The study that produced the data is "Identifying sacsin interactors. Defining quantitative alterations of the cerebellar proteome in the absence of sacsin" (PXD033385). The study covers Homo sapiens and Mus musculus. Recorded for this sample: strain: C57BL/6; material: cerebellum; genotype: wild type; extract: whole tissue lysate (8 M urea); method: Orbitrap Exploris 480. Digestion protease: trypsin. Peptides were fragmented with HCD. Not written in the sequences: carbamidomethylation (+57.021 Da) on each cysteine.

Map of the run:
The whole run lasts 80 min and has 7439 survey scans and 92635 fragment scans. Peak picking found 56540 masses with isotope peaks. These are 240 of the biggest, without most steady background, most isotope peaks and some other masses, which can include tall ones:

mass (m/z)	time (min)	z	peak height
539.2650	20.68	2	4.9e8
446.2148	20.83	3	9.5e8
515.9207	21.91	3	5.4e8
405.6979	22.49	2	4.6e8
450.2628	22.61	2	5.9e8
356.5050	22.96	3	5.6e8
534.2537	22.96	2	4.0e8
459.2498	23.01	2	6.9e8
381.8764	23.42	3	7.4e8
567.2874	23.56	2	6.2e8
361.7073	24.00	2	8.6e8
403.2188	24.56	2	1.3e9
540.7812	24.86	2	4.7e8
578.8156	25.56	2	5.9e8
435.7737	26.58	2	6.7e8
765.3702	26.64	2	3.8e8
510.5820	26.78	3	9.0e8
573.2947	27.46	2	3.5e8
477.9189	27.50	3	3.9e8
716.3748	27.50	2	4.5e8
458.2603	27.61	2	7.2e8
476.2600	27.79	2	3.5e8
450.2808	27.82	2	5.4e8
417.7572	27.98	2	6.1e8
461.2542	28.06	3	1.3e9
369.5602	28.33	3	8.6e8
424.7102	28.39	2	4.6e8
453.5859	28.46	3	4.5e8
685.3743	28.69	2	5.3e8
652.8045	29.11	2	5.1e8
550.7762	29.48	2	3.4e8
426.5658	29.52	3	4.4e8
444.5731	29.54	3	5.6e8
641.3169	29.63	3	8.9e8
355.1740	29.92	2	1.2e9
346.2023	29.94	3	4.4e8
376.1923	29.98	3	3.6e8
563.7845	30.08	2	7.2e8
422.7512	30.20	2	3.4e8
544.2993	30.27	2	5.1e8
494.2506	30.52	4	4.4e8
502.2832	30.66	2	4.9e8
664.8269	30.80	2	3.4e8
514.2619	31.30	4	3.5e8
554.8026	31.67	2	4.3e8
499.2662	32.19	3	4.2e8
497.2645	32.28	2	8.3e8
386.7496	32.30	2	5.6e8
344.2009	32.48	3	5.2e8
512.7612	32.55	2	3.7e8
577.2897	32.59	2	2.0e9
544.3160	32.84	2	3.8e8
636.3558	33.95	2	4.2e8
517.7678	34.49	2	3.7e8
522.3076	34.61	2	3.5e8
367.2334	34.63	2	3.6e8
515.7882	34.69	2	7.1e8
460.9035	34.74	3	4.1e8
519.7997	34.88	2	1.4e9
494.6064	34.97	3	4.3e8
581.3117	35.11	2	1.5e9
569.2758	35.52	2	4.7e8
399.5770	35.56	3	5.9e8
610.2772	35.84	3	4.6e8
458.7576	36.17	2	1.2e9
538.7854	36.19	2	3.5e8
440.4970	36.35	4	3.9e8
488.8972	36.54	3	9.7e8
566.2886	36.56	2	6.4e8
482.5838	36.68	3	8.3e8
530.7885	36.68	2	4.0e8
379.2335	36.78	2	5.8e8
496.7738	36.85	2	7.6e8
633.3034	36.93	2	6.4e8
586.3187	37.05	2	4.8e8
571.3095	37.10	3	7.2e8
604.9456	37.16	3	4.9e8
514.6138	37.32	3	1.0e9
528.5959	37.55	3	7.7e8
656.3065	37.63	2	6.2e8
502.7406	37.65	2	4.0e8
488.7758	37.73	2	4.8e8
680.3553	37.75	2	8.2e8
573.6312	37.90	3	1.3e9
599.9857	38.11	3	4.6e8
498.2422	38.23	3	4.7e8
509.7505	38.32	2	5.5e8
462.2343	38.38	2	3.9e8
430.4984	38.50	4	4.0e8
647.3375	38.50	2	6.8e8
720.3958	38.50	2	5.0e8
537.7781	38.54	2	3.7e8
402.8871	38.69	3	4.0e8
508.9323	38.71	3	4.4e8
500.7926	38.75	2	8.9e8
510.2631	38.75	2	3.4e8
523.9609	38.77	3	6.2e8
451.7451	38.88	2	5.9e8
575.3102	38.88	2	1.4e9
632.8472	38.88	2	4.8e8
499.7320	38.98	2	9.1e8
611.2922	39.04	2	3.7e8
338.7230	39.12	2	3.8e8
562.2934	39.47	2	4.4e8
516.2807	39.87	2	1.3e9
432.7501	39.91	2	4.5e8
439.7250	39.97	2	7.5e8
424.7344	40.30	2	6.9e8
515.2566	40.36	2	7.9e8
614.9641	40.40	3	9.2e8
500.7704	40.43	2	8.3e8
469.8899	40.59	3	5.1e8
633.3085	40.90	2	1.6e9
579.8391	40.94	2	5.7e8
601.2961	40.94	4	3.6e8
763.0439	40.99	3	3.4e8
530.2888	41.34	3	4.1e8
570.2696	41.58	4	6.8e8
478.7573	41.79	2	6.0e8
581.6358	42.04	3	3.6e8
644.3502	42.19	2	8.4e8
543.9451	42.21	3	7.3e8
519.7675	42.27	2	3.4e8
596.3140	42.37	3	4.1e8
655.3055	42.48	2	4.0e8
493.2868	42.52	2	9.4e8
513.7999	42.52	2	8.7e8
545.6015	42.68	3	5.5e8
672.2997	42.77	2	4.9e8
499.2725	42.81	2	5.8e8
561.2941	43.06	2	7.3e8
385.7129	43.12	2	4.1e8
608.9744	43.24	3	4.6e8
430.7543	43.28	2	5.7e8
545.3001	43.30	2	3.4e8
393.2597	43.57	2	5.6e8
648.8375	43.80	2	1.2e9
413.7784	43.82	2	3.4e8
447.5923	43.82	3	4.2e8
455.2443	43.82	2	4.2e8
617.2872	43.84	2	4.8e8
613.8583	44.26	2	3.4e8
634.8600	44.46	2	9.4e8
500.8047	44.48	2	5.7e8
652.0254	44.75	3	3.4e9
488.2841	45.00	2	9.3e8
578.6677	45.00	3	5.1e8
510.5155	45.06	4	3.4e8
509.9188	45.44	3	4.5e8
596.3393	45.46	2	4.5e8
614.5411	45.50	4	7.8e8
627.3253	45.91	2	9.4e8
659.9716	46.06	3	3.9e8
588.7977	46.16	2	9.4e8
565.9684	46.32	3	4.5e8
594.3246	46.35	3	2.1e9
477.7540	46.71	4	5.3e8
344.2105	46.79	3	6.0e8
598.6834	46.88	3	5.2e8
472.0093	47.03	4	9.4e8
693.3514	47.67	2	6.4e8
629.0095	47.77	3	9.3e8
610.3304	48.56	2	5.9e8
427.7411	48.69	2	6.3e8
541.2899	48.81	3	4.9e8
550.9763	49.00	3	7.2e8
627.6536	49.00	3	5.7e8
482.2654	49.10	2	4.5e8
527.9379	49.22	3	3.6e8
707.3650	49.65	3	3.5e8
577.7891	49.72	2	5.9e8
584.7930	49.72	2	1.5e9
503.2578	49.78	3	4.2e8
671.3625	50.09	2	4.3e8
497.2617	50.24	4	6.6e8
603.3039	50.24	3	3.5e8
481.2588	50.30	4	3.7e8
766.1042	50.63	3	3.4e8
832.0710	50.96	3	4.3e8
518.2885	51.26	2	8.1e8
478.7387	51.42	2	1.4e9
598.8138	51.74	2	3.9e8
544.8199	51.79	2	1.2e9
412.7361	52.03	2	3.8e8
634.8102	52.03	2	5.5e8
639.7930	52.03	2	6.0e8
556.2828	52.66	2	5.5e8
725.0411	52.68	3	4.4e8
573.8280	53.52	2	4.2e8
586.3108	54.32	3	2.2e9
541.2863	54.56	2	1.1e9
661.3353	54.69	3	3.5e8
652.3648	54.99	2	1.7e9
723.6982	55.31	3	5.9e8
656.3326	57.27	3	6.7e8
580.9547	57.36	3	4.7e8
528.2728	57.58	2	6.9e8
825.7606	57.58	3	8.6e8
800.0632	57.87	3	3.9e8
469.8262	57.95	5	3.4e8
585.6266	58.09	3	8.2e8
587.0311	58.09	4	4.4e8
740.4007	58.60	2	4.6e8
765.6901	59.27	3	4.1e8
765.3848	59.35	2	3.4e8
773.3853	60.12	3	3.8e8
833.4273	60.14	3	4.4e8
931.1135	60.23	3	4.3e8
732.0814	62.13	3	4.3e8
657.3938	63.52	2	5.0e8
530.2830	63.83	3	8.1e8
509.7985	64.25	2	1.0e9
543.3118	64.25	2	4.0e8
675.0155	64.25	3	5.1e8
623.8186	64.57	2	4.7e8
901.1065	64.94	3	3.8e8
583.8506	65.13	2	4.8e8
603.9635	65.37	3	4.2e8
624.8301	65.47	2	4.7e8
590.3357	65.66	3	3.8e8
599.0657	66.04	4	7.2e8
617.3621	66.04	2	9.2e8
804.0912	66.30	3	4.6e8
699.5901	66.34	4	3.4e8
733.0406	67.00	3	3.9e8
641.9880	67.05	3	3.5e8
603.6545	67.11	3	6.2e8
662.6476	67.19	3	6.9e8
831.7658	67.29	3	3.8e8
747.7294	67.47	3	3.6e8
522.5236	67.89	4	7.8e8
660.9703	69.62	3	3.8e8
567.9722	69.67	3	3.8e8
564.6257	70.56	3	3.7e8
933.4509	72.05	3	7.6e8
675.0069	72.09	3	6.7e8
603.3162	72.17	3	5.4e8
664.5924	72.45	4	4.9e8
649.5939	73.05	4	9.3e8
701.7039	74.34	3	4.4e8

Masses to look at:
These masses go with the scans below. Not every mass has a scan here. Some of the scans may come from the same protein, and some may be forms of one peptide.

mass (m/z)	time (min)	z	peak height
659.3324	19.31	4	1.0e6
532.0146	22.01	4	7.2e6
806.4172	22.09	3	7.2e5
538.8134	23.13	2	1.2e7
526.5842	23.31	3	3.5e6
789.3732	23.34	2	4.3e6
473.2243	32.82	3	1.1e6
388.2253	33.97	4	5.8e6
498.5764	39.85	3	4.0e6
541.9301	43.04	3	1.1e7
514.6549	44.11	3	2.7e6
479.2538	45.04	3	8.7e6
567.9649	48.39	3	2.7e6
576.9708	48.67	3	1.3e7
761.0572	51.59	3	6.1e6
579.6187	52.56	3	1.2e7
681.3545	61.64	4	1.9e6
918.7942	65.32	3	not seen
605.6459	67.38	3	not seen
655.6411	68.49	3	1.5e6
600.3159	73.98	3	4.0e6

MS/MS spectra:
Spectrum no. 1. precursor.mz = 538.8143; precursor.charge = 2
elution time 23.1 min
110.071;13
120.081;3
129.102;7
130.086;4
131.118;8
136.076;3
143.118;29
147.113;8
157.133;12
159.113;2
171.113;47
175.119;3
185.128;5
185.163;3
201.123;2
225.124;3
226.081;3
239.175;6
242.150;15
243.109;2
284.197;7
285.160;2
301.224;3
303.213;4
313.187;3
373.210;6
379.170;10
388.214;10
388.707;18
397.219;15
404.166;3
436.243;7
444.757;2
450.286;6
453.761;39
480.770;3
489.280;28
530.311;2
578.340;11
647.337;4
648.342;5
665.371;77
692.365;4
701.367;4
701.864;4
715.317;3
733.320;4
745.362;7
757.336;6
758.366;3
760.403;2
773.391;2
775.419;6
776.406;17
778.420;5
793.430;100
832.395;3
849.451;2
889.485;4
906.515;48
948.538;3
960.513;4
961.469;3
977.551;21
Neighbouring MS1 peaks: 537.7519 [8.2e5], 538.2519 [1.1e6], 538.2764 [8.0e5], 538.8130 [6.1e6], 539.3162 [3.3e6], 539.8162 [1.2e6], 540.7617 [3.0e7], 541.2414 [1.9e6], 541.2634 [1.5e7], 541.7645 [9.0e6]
Shortlist:
#1 VAIQSQFRK (high, 99%)
From: Calmodulin regulator protein PCP4 (Pcp4, P63054)
Peak assignments: F immonium 120.081, y1-H2O 129.102, y1-NH3 130.086, a2 143.118, y1 147.113, int(AI-CO) 157.133, b2 171.113, int(AI) 185.128, int(IQ) 242.150, b3 284.197, y2 303.213, int(AIQ) 313.187, y6-H2O^2+ 388.214, y6-NH3^2+ 388.707, y6^2+ 397.219, y7-H2O^2+ 444.757, y3 450.286, y7^2+ 453.761, y8-NH3^2+ 480.770, y8^2+ 489.280, y4 578.340, y5-NH3 648.342, y5 665.371, y6-H2O 775.419, y6-NH3 776.406, y6 793.430, y7-NH3 889.485, y7 906.515, y8 977.551

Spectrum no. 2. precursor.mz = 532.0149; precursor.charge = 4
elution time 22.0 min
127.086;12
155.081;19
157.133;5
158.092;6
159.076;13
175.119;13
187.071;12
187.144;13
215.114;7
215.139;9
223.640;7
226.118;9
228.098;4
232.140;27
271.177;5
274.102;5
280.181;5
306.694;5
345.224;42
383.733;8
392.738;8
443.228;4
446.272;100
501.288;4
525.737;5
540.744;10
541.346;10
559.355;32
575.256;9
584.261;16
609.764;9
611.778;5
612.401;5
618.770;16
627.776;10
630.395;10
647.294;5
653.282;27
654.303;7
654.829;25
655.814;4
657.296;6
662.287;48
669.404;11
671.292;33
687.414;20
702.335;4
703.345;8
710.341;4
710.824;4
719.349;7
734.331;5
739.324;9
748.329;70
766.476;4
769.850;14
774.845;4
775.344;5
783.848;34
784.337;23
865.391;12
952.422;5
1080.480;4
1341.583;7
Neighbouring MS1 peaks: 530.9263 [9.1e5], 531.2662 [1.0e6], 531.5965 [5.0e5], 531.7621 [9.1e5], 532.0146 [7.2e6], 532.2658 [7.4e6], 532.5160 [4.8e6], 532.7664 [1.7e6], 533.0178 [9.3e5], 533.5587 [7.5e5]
Shortlist:
#1 DASPGRGSHSQSSSPGALTLGR (high, 99%)
From: Synapsin-1 (Syn1, O88935)
Peak assignments: int(PG-CO) 127.086, int(PG) 155.081, y1-NH3 158.092, a2 159.076, y1 175.119, b2 187.071, int(LT-CO) 187.144, y2-NH3 215.114, int(LT) 215.139, y4^2+ 223.640, int(PGA) 226.118, y2 232.140, y5-H2O^2+ 271.177, b3 274.102, y5^2+ 280.181, y6-H2O^2+ 306.694, y3 345.224, y8-H2O^2+ 383.733, y8^2+ 392.738, y4 446.272, b11^2+ 540.744, y5-H2O 541.346, y5 559.355, b12-H2O^2+ 575.256, b12^2+ 584.261, b13-H2O^2+ 618.770, b13^2+ 627.776, y6 630.395, b14-H2O^2+ 662.287, y7-H2O 669.404, b14^2+ 671.292, y7 687.414, b16-H2O^2+ 739.324, b16^2+ 748.329, b17-H2O^2+ 774.845, b17-H2O^2+ M+1 775.344, b17^2+ 783.848, b9 865.391, b10 952.422, b11 1080.480, b14 1341.583

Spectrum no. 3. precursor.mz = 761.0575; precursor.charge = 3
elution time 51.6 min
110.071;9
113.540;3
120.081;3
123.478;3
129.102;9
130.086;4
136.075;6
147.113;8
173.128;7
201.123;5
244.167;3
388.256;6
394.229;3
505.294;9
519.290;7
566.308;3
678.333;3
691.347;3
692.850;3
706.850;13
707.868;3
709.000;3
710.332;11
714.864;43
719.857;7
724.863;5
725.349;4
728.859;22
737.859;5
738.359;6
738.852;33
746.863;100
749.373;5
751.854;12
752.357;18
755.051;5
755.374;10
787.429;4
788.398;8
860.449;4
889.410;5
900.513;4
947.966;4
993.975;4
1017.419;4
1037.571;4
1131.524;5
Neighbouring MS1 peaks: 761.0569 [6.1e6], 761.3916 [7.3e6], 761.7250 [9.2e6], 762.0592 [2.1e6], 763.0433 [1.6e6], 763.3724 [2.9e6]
Shortlist:
#1 SLSTLRELHLNDNPMGDAGLK (fairly high, 90%)
From: Ribonuclease inhibitor (Rnh1, Q91VI7)
Peak assignments: H immonium 110.071, y1-H2O 129.102, y1-NH3 130.086, y1 147.113, a2 173.128, b2 201.123, y4 388.256, b9^2+ 519.290, y7 691.347, prec-H2O^3+ 755.051, prec-NH3^3+ 755.374, b7 787.429, y8 788.398, b8 900.513, b9 1037.571

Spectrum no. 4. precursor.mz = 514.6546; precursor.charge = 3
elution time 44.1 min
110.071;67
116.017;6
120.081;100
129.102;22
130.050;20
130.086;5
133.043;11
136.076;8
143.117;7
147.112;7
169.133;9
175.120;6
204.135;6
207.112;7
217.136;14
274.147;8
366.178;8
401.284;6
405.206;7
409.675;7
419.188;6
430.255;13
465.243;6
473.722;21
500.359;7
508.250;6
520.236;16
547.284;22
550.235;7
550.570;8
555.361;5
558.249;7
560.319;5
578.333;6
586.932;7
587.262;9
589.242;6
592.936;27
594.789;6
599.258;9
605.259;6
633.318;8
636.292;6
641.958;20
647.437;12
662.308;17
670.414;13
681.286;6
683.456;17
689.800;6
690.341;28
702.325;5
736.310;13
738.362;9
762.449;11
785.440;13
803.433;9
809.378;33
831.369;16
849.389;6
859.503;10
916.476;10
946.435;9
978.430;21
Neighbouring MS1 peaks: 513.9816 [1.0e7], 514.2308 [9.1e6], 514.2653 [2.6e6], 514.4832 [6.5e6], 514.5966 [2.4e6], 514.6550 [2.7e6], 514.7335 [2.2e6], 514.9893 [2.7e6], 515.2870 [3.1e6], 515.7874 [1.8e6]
Shortlist:
#1 VVRSLKPDFVLIR (high, 99%)
From: Synapsin-1 (Syn1, O88935)
Peak assignments: F immonium 120.081, y1 175.120, y3 401.284, y7^2+ 430.255, y4 500.359, b5 555.361, b6 683.456, y6 762.449, y7 859.503

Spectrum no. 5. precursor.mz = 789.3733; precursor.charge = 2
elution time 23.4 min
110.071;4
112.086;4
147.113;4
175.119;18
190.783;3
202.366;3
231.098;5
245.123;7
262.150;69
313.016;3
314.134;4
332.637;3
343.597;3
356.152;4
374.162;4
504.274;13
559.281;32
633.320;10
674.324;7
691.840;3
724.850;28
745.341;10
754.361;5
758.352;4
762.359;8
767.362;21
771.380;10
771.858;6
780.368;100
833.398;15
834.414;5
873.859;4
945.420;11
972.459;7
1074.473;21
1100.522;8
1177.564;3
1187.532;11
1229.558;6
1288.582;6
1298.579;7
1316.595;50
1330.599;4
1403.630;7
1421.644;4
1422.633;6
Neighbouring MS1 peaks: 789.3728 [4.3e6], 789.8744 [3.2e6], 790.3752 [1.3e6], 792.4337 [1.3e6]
Shortlist:
#1 ETTEQRAEELESR (high, 99%)
From: Liprin-alpha-3 (Ppfia3, P60469)
Peak assignments: R-NH3 immonium 112.086, y1 175.119, b2 231.098, y2-NH3 245.123, y2 262.150, b3-H2O 314.134, y3-NH3 374.162, y4 504.274, y9^2+ 559.281, y5 633.320, y11^2+ 674.324, y12^2+ 724.850, b6 745.341, y6 762.359, prec-H2O^2+ 780.368, y7 833.398, b8 945.420, y8-NH3 972.459, b9 1074.473, y9-NH3 1100.522, b10 1187.532, y10-NH3 1229.558, b11-H2O 1298.579, b11 1316.595, y11-NH3 1330.599, b12 1403.630

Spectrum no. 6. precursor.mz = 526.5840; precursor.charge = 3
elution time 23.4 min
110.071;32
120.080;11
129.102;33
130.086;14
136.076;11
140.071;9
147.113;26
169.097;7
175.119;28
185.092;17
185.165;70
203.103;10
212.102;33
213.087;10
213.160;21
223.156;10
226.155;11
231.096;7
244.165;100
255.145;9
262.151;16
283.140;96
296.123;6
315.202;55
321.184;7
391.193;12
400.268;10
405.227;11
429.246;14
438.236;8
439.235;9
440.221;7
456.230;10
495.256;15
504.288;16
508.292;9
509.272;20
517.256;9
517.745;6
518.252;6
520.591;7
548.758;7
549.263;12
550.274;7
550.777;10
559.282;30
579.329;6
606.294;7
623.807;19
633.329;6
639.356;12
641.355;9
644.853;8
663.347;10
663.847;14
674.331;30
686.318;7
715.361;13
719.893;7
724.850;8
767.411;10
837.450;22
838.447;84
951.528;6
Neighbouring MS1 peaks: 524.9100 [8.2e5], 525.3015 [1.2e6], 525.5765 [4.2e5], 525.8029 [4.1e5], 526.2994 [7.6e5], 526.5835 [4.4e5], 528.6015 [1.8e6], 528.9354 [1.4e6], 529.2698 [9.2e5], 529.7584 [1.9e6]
Same neutral mass as scan 5, in a different charge state and at about the same time. Recurring here: that scan's b2, y1, y2, y5, y9^2+, y11^2+ and y12^2+.
Shortlist:
#1 ETTEQRAEELESR (high, 99%)
From: Liprin-alpha-3 (Ppfia3, P60469)
Peak assignments: y1 175.119, a2 203.103, b2-H2O 213.087, b2 231.096, y2 262.151, y3 391.193, y8^2+ 495.256, y4 504.288, prec-H2O^3+ 520.591, y9-H2O^2+ 550.274, y9-NH3^2+ 550.777, y9^2+ 559.282, y10^2+ 623.807, y5 633.329, y11^2+ 674.331, y12^2+ 724.850

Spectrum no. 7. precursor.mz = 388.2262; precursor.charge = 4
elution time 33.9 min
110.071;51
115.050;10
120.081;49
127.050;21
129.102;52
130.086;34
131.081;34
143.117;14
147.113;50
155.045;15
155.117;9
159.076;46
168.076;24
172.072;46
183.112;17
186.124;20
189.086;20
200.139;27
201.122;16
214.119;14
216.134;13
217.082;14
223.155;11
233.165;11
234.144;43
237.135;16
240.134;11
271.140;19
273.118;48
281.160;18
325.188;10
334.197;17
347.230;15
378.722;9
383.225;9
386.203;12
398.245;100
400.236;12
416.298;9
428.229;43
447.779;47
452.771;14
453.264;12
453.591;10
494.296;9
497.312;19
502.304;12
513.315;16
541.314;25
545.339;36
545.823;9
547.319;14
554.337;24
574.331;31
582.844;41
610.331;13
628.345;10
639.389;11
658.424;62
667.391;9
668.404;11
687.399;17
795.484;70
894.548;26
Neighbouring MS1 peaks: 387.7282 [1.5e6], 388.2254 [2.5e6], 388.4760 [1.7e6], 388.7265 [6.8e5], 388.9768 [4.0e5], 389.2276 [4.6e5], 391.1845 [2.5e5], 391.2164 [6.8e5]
Shortlist:
#1 TGNLGNVVHIERLK (high, 99%)
From: Ribosomal protein eL22-like 1 (Rpl22l1, Q9D7S7)
Peak assignments: H immonium 110.071, y1-H2O 129.102, y1-NH3 130.086, a2 131.081, y1 147.113, b2 159.076, int(GN) 172.072, int(NV-CO) 186.124, y3-NH3^2+ 200.139, int(NV) 214.119, int(VH) 237.135, int(GNV) 271.140, b3 273.118, b4 386.203, y6^2+ 398.245, y3 416.298, y7^2+ 447.779, y8^2+ 497.312, y4 545.339, y9-NH3^2+ 545.823, y9^2+ 554.337, y10-NH3^2+ 574.331, y10^2+ 582.844, y11^2+ 639.389, y5 658.424, y12-H2O^2+ 687.399, y6 795.484, y7 894.548

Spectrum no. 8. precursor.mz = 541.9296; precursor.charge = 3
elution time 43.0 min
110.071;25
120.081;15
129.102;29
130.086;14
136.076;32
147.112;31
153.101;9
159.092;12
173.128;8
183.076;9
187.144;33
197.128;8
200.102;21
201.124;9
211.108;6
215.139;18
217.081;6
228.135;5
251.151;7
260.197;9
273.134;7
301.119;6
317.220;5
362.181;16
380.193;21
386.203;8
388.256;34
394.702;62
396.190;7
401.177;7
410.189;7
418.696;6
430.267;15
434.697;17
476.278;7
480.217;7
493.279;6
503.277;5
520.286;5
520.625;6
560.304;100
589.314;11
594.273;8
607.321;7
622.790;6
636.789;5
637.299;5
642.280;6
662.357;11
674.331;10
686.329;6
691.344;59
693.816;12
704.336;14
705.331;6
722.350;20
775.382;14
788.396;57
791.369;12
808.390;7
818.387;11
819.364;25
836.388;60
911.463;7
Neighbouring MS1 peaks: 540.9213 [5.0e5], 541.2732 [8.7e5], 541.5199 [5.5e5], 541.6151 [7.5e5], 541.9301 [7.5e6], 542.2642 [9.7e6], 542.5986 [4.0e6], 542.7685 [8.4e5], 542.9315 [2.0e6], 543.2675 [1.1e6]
Against scan 3, the neutral mass is about 657.38 Da lighter. The peaks in common include scan 3's y1, y4, y7 and y8. Shifted by that mass: scan 3's b9 to 380.193 (b3 here).
Shortlist:
#1 ELHLNDNPMGDAGLK (high, 99%)
From: Ribonuclease inhibitor (Rnh1, Q91VI7)
Peak assignments: H immonium 110.071, y1-H2O 129.102, y1-NH3 130.086, y1 147.112, a2 215.139, int(LN) 228.135, int(LH) 251.151, y2 260.197, y3 317.220, b3-H2O 362.181, b3 380.193, y4 388.256, y8^2+ 394.702, b7-NH3^2+ 410.189, b7^2+ 418.696, int(HLND) 480.217, b4 493.279, y5 503.277, y6 560.304, b5-H2O 589.314, b5 607.321, y7 691.344, b6-H2O 704.336, b6 722.350, y8 788.396, a7 808.390, b7-H2O 818.387, b7-NH3 819.364, b7 836.388

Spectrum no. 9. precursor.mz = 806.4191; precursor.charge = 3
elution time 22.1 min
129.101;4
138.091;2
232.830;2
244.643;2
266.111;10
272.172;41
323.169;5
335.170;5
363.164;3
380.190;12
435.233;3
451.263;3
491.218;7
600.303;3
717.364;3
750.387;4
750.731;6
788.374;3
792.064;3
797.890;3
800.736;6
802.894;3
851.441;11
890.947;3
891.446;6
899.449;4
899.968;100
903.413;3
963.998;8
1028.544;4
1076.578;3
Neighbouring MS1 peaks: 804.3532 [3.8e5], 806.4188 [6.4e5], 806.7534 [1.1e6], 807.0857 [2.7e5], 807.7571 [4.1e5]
Shortlist:
#1 [Gln->pyro-Glu]-QGPPQKPPGPAGPTRQASQAGPGPR (fairly high, 90%)
From: Synapsin-1 (Syn1, O88935)
Peak assignments: b3 266.111, y2 272.172, int(PPQ) 323.169, a4 335.170, b4 363.164, int(GPPQ) 380.190, int(PPQK) 451.263, b5 491.218, y15-NH3^2+ 717.364, prec-NH3^3+ 800.736, y18^2+ 851.441, y19-H2O^2+ 890.947, y19-NH3^2+ 891.446, y19^2+ 899.968, y20^2+ 963.998, y22^2+ 1076.578

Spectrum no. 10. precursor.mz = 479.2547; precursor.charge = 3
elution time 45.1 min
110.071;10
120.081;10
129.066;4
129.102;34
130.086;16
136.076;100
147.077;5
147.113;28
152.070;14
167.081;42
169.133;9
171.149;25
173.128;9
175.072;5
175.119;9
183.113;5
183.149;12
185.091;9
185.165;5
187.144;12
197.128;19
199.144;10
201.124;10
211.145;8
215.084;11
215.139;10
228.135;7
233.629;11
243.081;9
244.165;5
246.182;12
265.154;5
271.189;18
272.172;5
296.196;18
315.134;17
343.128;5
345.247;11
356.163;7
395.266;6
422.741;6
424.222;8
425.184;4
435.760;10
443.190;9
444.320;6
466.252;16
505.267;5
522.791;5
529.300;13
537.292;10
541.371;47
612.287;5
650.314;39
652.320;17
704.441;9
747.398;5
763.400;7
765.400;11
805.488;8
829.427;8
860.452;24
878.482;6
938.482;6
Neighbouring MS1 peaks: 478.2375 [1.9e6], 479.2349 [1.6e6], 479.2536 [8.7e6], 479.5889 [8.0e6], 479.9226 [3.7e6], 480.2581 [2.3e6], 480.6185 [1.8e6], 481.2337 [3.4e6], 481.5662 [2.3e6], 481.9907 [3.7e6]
Shortlist:
#1 [Glu->pyro-Glu]-EMLSSTTYPVVVK (medium, 70%)
From: Synapsin-1 (Syn1, O88935), if the peptide is right
Peak assignments: y1-H2O 129.102, y1-NH3 130.086, Y immonium 136.076, y1 147.113, y3^2+ 173.128, a2 215.084, b2 243.081, y2 246.182, y5^2+ 271.189, int(PVV) 296.196, y3 345.247, b3 356.163, int(PVVV) 395.266, b4-H2O 425.184, b4 443.190, y4 444.320, y5 541.371, y6 704.441, y7 805.488

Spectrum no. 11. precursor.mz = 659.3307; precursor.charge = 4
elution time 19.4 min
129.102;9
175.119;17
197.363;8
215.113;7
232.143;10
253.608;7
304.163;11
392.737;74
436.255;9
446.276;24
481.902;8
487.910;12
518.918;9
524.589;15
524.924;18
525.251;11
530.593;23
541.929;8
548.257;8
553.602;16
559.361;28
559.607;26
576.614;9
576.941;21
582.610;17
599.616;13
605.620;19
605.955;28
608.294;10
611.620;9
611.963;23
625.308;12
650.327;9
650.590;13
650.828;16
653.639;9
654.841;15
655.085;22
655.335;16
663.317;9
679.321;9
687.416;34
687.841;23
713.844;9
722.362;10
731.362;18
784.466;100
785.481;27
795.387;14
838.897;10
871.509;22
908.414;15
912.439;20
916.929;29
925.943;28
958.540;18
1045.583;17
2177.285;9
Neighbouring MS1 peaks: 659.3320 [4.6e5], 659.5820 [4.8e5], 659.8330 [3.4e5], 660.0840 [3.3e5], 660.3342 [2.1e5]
Relative to scan 2, the neutral mass is about 509.26 Da heavier. Shared peaks include scan 2's y1, y2, y4, y5, y7 and y8^2+. Moved by the same mass, divided by the ion's charge: that scan's b11^2+ to 795.387 (b15^2+ here), b12^2+ to 838.897 (b16^2+ here), b14^2+ to 925.943 (b18^2+ here).
Shortlist:
#1 QPQRDASPGRGSHSQSSSPGALTLGR (fairly high, 90%)
From: Synapsin-1 (Syn1, O88935)
Peak assignments: y1 175.119, y2-NH3 215.113, y2 232.143, y8^2+ 392.737, y9^2+ 436.255, y4 446.276, b14^3+ 487.910, b15^3+ 530.593, y5 559.361, b16^3+ 559.607, b5-NH3 608.294, b5 625.308, prec-H2O^4+ 654.841, prec-NH3^4+ 655.085, prec-NH3^4+ M+1 655.335, b6-NH3 679.321, y7 687.416, b13^2+ 687.841, b14-H2O^2+ 722.362, b14^2+ 731.362, y8 784.466, b15^2+ 795.387, b16^2+ 838.897, y9 871.509, b18-H2O^2+ 916.929, b18^2+ 925.943, y10 958.540, y11 1045.583

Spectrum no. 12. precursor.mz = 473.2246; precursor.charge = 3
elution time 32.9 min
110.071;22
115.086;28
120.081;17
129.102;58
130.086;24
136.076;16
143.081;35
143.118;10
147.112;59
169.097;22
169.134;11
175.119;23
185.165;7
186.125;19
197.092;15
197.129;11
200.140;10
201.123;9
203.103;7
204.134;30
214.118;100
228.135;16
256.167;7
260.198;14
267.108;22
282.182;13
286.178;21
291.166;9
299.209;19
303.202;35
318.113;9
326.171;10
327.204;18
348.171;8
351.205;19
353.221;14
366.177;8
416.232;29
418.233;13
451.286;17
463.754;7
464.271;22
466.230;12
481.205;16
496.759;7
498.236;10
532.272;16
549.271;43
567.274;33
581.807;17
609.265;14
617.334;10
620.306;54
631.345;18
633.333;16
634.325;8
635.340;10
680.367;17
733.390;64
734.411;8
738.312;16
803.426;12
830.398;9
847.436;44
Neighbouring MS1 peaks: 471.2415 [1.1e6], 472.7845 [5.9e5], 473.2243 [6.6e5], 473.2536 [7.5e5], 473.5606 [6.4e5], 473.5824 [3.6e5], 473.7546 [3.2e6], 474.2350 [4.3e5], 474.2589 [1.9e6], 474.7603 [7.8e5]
Shortlist:
#1 HEVDQELTDGFK (high, 99%)
From: Torsin-1A-interacting protein 1 (Tor1aip1, Q921T2)
Peak assignments: H immonium 110.071, F immonium 120.081, y1-H2O 129.102, y1-NH3 130.086, y1 147.112, b2 267.108, b3-H2O 348.171, y3 351.205, b3 366.177, y4 466.230, b4 481.205, y5-H2O 549.271, y5 567.274, b5 609.265, y6 680.367, b6 738.312
Probable co-eluting peptide: VNLAMDVGK (2+, m/z 473.75): y2 204.134, b2 214.118, y3 303.202, b3 327.204, y4 418.233, y6 620.306, y7 733.390, y8 847.436

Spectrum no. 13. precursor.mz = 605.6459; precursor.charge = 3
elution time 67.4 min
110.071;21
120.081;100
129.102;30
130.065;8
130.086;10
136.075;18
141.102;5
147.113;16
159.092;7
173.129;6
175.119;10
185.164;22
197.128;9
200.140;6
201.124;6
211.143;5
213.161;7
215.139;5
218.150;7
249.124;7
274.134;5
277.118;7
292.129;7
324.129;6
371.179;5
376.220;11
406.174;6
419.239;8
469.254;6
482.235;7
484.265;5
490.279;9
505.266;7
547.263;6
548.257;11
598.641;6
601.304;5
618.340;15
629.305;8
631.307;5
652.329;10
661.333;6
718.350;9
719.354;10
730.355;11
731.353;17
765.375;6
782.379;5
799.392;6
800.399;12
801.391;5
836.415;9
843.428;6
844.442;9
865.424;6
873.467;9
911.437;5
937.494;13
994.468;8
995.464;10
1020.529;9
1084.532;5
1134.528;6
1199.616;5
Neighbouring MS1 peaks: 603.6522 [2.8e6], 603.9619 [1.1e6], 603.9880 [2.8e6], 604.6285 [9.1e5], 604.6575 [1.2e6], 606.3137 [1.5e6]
Shortlist:
#1 LVYQNIFTAM[Oxidation]QAMIR (high, 99%)
From: Guanine nucleotide-binding protein G(q) subunit alpha (Gnaq, P21279) (or a close relative)
Peak assignments: F immonium 120.081, Y immonium 136.075, y1 175.119, a2 185.164, b2 213.161, b3 376.220, int(YQN) 406.174, y3 419.239, y4 490.279, b5-NH3 601.304, y5 618.340, y6 765.375, y7 836.415, y8-CH4SO 873.467, y9-CH4SO 1020.529, y9 1084.532

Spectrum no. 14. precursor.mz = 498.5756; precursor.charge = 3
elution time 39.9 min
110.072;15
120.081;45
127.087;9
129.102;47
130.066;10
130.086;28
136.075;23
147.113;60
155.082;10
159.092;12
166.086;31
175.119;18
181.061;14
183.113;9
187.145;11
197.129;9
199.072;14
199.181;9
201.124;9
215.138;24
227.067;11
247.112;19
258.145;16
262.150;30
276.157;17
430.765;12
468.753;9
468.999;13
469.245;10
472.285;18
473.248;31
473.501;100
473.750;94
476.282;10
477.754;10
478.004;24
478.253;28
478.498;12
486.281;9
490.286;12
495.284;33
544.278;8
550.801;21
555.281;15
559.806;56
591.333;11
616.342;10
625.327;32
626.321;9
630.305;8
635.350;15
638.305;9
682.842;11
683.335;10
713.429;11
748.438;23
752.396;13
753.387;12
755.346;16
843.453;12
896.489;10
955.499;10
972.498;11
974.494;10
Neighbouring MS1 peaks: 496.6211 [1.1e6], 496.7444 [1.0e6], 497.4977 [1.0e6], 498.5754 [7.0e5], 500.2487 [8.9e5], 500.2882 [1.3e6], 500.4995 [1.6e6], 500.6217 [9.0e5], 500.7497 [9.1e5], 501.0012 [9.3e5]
Shortlist:
#1 EDMEERITTLEK (high, 99%)
From: Liprin-alpha-3 (Ppfia3, P60469) (or a close relative)
Peak assignments: y1-H2O 129.102, y2-NH3^2+ 130.066, y1-NH3 130.086, y1 147.113, b2-H2O 227.067, y2-H2O 258.145, y2 276.157, y7^2+ 430.765, int(RITT) 472.285, y8-H2O^2+ 486.281, y4 490.286, y8^2+ 495.284, y9-H2O^2+ 550.801, y9^2+ 559.806, y5 591.333, y10^2+ 625.327, y11^2+ 682.842

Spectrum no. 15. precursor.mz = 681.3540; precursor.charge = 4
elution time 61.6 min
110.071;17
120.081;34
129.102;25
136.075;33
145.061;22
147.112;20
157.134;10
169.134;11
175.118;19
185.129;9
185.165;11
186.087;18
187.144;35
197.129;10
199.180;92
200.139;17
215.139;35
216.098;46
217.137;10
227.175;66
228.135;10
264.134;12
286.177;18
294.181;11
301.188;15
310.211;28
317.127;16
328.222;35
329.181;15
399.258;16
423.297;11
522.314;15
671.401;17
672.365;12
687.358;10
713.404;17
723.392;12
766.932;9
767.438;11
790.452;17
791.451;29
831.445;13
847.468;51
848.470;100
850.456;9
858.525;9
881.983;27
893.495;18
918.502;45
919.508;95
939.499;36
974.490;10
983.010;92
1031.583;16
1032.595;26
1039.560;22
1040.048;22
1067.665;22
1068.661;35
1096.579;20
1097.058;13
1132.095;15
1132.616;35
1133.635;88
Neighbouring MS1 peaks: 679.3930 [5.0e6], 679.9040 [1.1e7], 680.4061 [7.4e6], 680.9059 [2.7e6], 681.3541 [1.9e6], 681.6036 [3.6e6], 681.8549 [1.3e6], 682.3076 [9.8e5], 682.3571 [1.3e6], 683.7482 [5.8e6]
Shortlist:
#1 SGAIMANLSDTEIQREIGISNPLHR (high, 99%)
From: Liprin-alpha-3 (Ppfia3, P60469)
Peak assignments: H immonium 110.071, b2 145.061, y1 175.118, b3 216.098, a4 301.188, int(MAN) 317.127, b4 329.181, y4 522.314, y6 723.392, y13^2+ 766.932, y13^2+ M+1 767.438, y15^2+ 881.983, y8 893.495, y16^2+ 939.499, y17-NH3^2+ 974.490, y17^2+ 983.010, y18^2+ 1039.560, y19^2+ 1096.579, y20^2+ 1132.095
Probable co-eluting peptide: IITLAGPTNAIFK (2+, m/z 679.90): y1 147.112, b2 227.175, y2 294.181, b3 328.222, y8 847.468, y9 918.502, y10 1031.583

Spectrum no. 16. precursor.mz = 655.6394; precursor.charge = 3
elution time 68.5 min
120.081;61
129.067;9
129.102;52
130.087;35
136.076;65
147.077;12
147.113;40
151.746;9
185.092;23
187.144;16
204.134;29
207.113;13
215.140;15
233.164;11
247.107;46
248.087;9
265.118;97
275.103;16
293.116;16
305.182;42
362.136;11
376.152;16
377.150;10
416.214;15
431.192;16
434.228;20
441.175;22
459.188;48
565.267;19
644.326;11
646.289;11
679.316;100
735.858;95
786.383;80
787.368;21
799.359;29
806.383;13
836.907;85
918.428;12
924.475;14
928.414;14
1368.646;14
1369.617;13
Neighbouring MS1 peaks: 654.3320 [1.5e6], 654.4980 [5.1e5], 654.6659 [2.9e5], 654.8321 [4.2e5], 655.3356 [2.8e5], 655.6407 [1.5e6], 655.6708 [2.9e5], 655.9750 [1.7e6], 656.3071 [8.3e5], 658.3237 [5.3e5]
Shortlist:
#1 EYTTICRLESFMETGK (high, 99%)
From: Interferon-inducible double-stranded RNA-dependent protein kinase activator A (Prkra, Q9WTX2)
Peak assignments: F immonium 120.081, y1-H2O 129.102, y1-NH3 130.087, Y immonium 136.076, y1 147.113, int(TI-CO) 187.144, y2 204.134, int(TI) 215.140, a2 265.118, b2-H2O 275.103, b2 293.116, y3 305.182, int(MET) 362.136, b3-H2O 376.152, y4-H2O 416.214, y4 434.228, y5 565.267, y11^2+ 679.316, y12^2+ 735.858, y13^2+ 786.383, y7 799.359, y14^2+ 836.907, y15^2+ 918.428, y8 928.414

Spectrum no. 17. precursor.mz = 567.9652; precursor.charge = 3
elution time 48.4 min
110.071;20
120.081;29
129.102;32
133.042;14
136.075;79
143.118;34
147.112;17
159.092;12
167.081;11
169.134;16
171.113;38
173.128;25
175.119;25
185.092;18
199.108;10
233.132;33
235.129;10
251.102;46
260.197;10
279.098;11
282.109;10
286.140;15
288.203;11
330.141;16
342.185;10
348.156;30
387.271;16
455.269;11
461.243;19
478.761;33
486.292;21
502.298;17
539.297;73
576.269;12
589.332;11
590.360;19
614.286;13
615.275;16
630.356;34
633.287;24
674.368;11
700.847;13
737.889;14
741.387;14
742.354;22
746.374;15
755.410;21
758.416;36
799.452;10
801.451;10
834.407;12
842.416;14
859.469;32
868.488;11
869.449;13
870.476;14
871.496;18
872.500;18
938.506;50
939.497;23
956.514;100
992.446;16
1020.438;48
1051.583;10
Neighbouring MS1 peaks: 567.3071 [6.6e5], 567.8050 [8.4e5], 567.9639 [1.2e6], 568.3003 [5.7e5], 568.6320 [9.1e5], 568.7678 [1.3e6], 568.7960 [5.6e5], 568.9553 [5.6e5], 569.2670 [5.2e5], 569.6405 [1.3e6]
Shortlist:
#1 VADPSYLPTQQDVLR (high, 99%)
From: Guanine nucleotide-binding protein G(q) subunit alpha (Gnaq, P21279)
Peak assignments: Y immonium 136.075, a2 143.118, int(PS-H2O) 167.081, b2 171.113, y1 175.119, int(PS) 185.092, int(PT) 199.108, int(SY) 251.102, b3 286.140, y2 288.203, int(PSY) 348.156, y3 387.271, y8^2+ 478.761, y4 502.298, b6-H2O 615.275, y5 630.356, b6 633.287, y6-NH3 741.387, b7 746.374, y6 758.416, y7 859.469, y8-H2O 938.506, y8-NH3 939.497, y8 956.514, y9-H2O 1051.583

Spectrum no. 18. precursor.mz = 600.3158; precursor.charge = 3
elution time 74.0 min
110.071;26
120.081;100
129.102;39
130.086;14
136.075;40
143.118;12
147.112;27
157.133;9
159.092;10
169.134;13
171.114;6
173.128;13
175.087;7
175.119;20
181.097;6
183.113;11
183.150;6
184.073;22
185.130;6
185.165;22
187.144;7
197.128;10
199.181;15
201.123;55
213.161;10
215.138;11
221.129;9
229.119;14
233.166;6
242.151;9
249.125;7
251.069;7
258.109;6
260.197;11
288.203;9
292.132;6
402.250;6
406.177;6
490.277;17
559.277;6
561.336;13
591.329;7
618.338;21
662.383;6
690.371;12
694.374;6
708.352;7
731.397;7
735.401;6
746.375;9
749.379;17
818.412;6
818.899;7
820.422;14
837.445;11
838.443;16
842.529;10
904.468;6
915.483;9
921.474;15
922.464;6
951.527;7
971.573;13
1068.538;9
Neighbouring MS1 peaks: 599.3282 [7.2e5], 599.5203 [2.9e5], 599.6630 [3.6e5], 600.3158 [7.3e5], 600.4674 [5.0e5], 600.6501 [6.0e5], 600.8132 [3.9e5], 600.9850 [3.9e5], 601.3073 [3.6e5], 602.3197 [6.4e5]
Relative to scan 13, this peptide measures about 15.99 Da lighter. Shared peaks include that scan's b2, y1, y4 and y5. Moved by the same mass: that scan's y6 to 749.379, y7 to 820.422, y9 to 1068.538.
Shortlist:
#1 LVYQNIFTAMQAMIR (high, 99%)
From: Guanine nucleotide-binding protein G(q) subunit alpha (Gnaq, P21279) (or a close relative)
Peak assignments: F immonium 120.081, Y immonium 136.075, y1 175.119, a2 185.165, b2 213.161, y2 288.203, y4 490.277, y5 618.338, b6 731.397, y6 749.379, y7 820.422, y8 921.474, y9 1068.538

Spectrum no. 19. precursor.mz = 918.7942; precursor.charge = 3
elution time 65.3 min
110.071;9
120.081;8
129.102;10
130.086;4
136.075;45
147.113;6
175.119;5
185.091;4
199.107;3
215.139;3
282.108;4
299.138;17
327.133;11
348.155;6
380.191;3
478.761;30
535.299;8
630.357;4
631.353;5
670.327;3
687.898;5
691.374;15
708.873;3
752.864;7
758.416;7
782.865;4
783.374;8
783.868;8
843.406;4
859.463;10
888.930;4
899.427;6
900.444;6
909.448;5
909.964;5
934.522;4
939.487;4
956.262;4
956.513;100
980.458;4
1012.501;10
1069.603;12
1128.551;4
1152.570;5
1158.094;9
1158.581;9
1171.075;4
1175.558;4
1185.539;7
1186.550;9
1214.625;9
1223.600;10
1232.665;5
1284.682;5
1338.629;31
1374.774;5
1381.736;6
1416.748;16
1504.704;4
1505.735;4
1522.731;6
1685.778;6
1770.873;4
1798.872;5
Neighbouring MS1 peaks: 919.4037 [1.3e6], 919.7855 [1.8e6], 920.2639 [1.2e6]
Relative to scan 17, the neutral mass is about 1052.49 Da heavier. The peaks in common include scan 17's y1, y5, y6, y7, y8 and y8^2+. Moved by the same mass: scan 17's b2 to 1223.600 (b10 here), b3 to 1338.629 (b11 here), b6 to 1685.778 (b14 here), b7 to 1798.872 (b15 here).
Shortlist:
#1 YYLNDLDRVADPSYLPTQQDVLR (high, 99%)
From: Guanine nucleotide-binding protein G(q) subunit alpha (Gnaq, P21279)
Peak assignments: Y immonium 136.075, y1 175.119, int(PS) 185.091, int(PT) 199.107, a2 299.138, b2 327.133, int(PSY) 348.155, y8^2+ 478.761, y9^2+ 535.299, y5 630.357, y12^2+ 708.873, b13-H2O^2+ 752.864, y6 758.416, b14^2+ 843.406, y7 859.463, y8-NH3 939.487, y8 956.513, y9 1069.603, b9 1152.570, y20^2+ 1158.094, b20-H2O^2+ 1175.558, y21^2+ 1214.625, b10 1223.600, y10 1232.665, b11 1338.629, y12 1416.748, b13-H2O 1504.704, b13 1522.731, b14 1685.778, a15 1770.873, b15 1798.872

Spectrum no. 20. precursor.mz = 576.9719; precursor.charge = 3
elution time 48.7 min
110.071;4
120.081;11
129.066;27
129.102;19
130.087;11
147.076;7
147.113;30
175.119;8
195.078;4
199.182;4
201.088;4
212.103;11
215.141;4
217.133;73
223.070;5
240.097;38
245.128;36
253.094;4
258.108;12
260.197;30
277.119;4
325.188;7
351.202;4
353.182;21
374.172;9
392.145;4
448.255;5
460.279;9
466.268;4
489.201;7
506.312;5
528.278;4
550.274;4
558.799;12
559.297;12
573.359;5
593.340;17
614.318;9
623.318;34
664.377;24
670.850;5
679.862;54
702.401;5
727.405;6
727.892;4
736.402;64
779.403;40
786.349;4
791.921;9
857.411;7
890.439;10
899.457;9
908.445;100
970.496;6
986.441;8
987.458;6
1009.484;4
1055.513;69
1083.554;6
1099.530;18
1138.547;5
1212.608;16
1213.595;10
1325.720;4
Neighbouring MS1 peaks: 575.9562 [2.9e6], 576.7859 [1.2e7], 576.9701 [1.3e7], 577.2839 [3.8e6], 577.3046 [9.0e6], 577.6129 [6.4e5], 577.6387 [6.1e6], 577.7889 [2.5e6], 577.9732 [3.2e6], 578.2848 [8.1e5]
Shortlist:
#1 EQLLEREEEIAELK (high, 99%)
From: Liprin-alpha-3 (Ppfia3, P60469) (or a close relative)
Peak assignments: y1-H2O 129.102, y1-NH3 130.087, y1 147.113, b2-H2O 240.097, b2 258.108, y2 260.197, b3-H2O 353.182, y4 460.279, b4-H2O 466.268, int(LERE) 528.278, y9^2+ 558.799, y9^2+ M+1 559.297, y5 573.359, y10-H2O^2+ 614.318, y10^2+ 623.318, y11^2+ 679.862, y6 702.401, y12-H2O^2+ 727.405, y12-NH3^2+ 727.892, y12^2+ 736.402, y13-NH3^2+ 791.921, b8-H2O 1009.484, b9-H2O 1138.547

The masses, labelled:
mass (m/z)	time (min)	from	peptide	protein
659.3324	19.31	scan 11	QPQRDASPGRGSHSQSSSPGALTLGR	Syn1
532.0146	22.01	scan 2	DASPGRGSHSQSSSPGALTLGR	Syn1
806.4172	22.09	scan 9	[Gln->pyro-Glu]-QGPPQKPPGPAGPTRQASQAGPGPR	Syn1
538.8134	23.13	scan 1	VAIQSQFRK	Pcp4
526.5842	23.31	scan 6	ETTEQRAEELESR	Ppfia3
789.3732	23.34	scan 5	ETTEQRAEELESR	Ppfia3
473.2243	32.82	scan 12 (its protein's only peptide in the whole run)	HEVDQELTDGFK	Tor1aip1 (rests on one peptide)
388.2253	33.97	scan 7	TGNLGNVVHIERLK	Rpl22l1
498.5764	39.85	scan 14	EDMEERITTLEK	Ppfia3 (or a close relative)
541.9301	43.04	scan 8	ELHLNDNPMGDAGLK	Rnh1
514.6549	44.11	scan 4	VVRSLKPDFVLIR	Syn1
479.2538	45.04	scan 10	[Glu->pyro-Glu]-EMLSSTTYPVVVK (uncertain)	Syn1, if the peptide is right
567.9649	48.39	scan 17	VADPSYLPTQQDVLR	Gnaq
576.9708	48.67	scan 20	EQLLEREEEIAELK	Ppfia3 (or a close relative)
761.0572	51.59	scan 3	SLSTLRELHLNDNPMGDAGLK	Rnh1
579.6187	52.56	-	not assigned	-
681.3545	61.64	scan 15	SGAIMANLSDTEIQREIGISNPLHR	Ppfia3
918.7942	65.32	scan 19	YYLNDLDRVADPSYLPTQQDVLR	Gnaq
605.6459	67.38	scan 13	LVYQNIFTAM[Oxidation]QAMIR	Gnaq (or a close relative)
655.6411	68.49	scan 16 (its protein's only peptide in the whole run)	EYTTICRLESFMETGK	Prkra (rests on one peptide)
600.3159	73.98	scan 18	LVYQNIFTAMQAMIR	Gnaq (or a close relative)

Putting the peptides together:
- Scans 2, 4, 9 and 11: 4 peptides of Synapsin-1 (Syn1, O88935). These scans cover residues 174-186, 421-446 and 588-612 of its 706 residues. Scan 10 may belong here too.
- Scans 3 and 8: 2 peptides of Ribonuclease inhibitor (Rnh1, Q91VI7). These scans cover residues 106-126 of its 456 residues.
- Scans 5, 6, 14, 15 and 20: 4 peptides of Liprin-alpha-3 (Ppfia3, P60469). These scans cover residues 94-107, 299-310, 625-637 and 867-891 of its 1194 residues. 2 of the peptides could also come from a close relative.
- Scans 13, 17, 18 and 19: 3 peptides of Guanine nucleotide-binding protein G(q) subunit alpha (Gnaq, P21279). These scans cover residues 78-92 and 159-181 of its 359 residues. 1 of the peptides could also come from a close relative.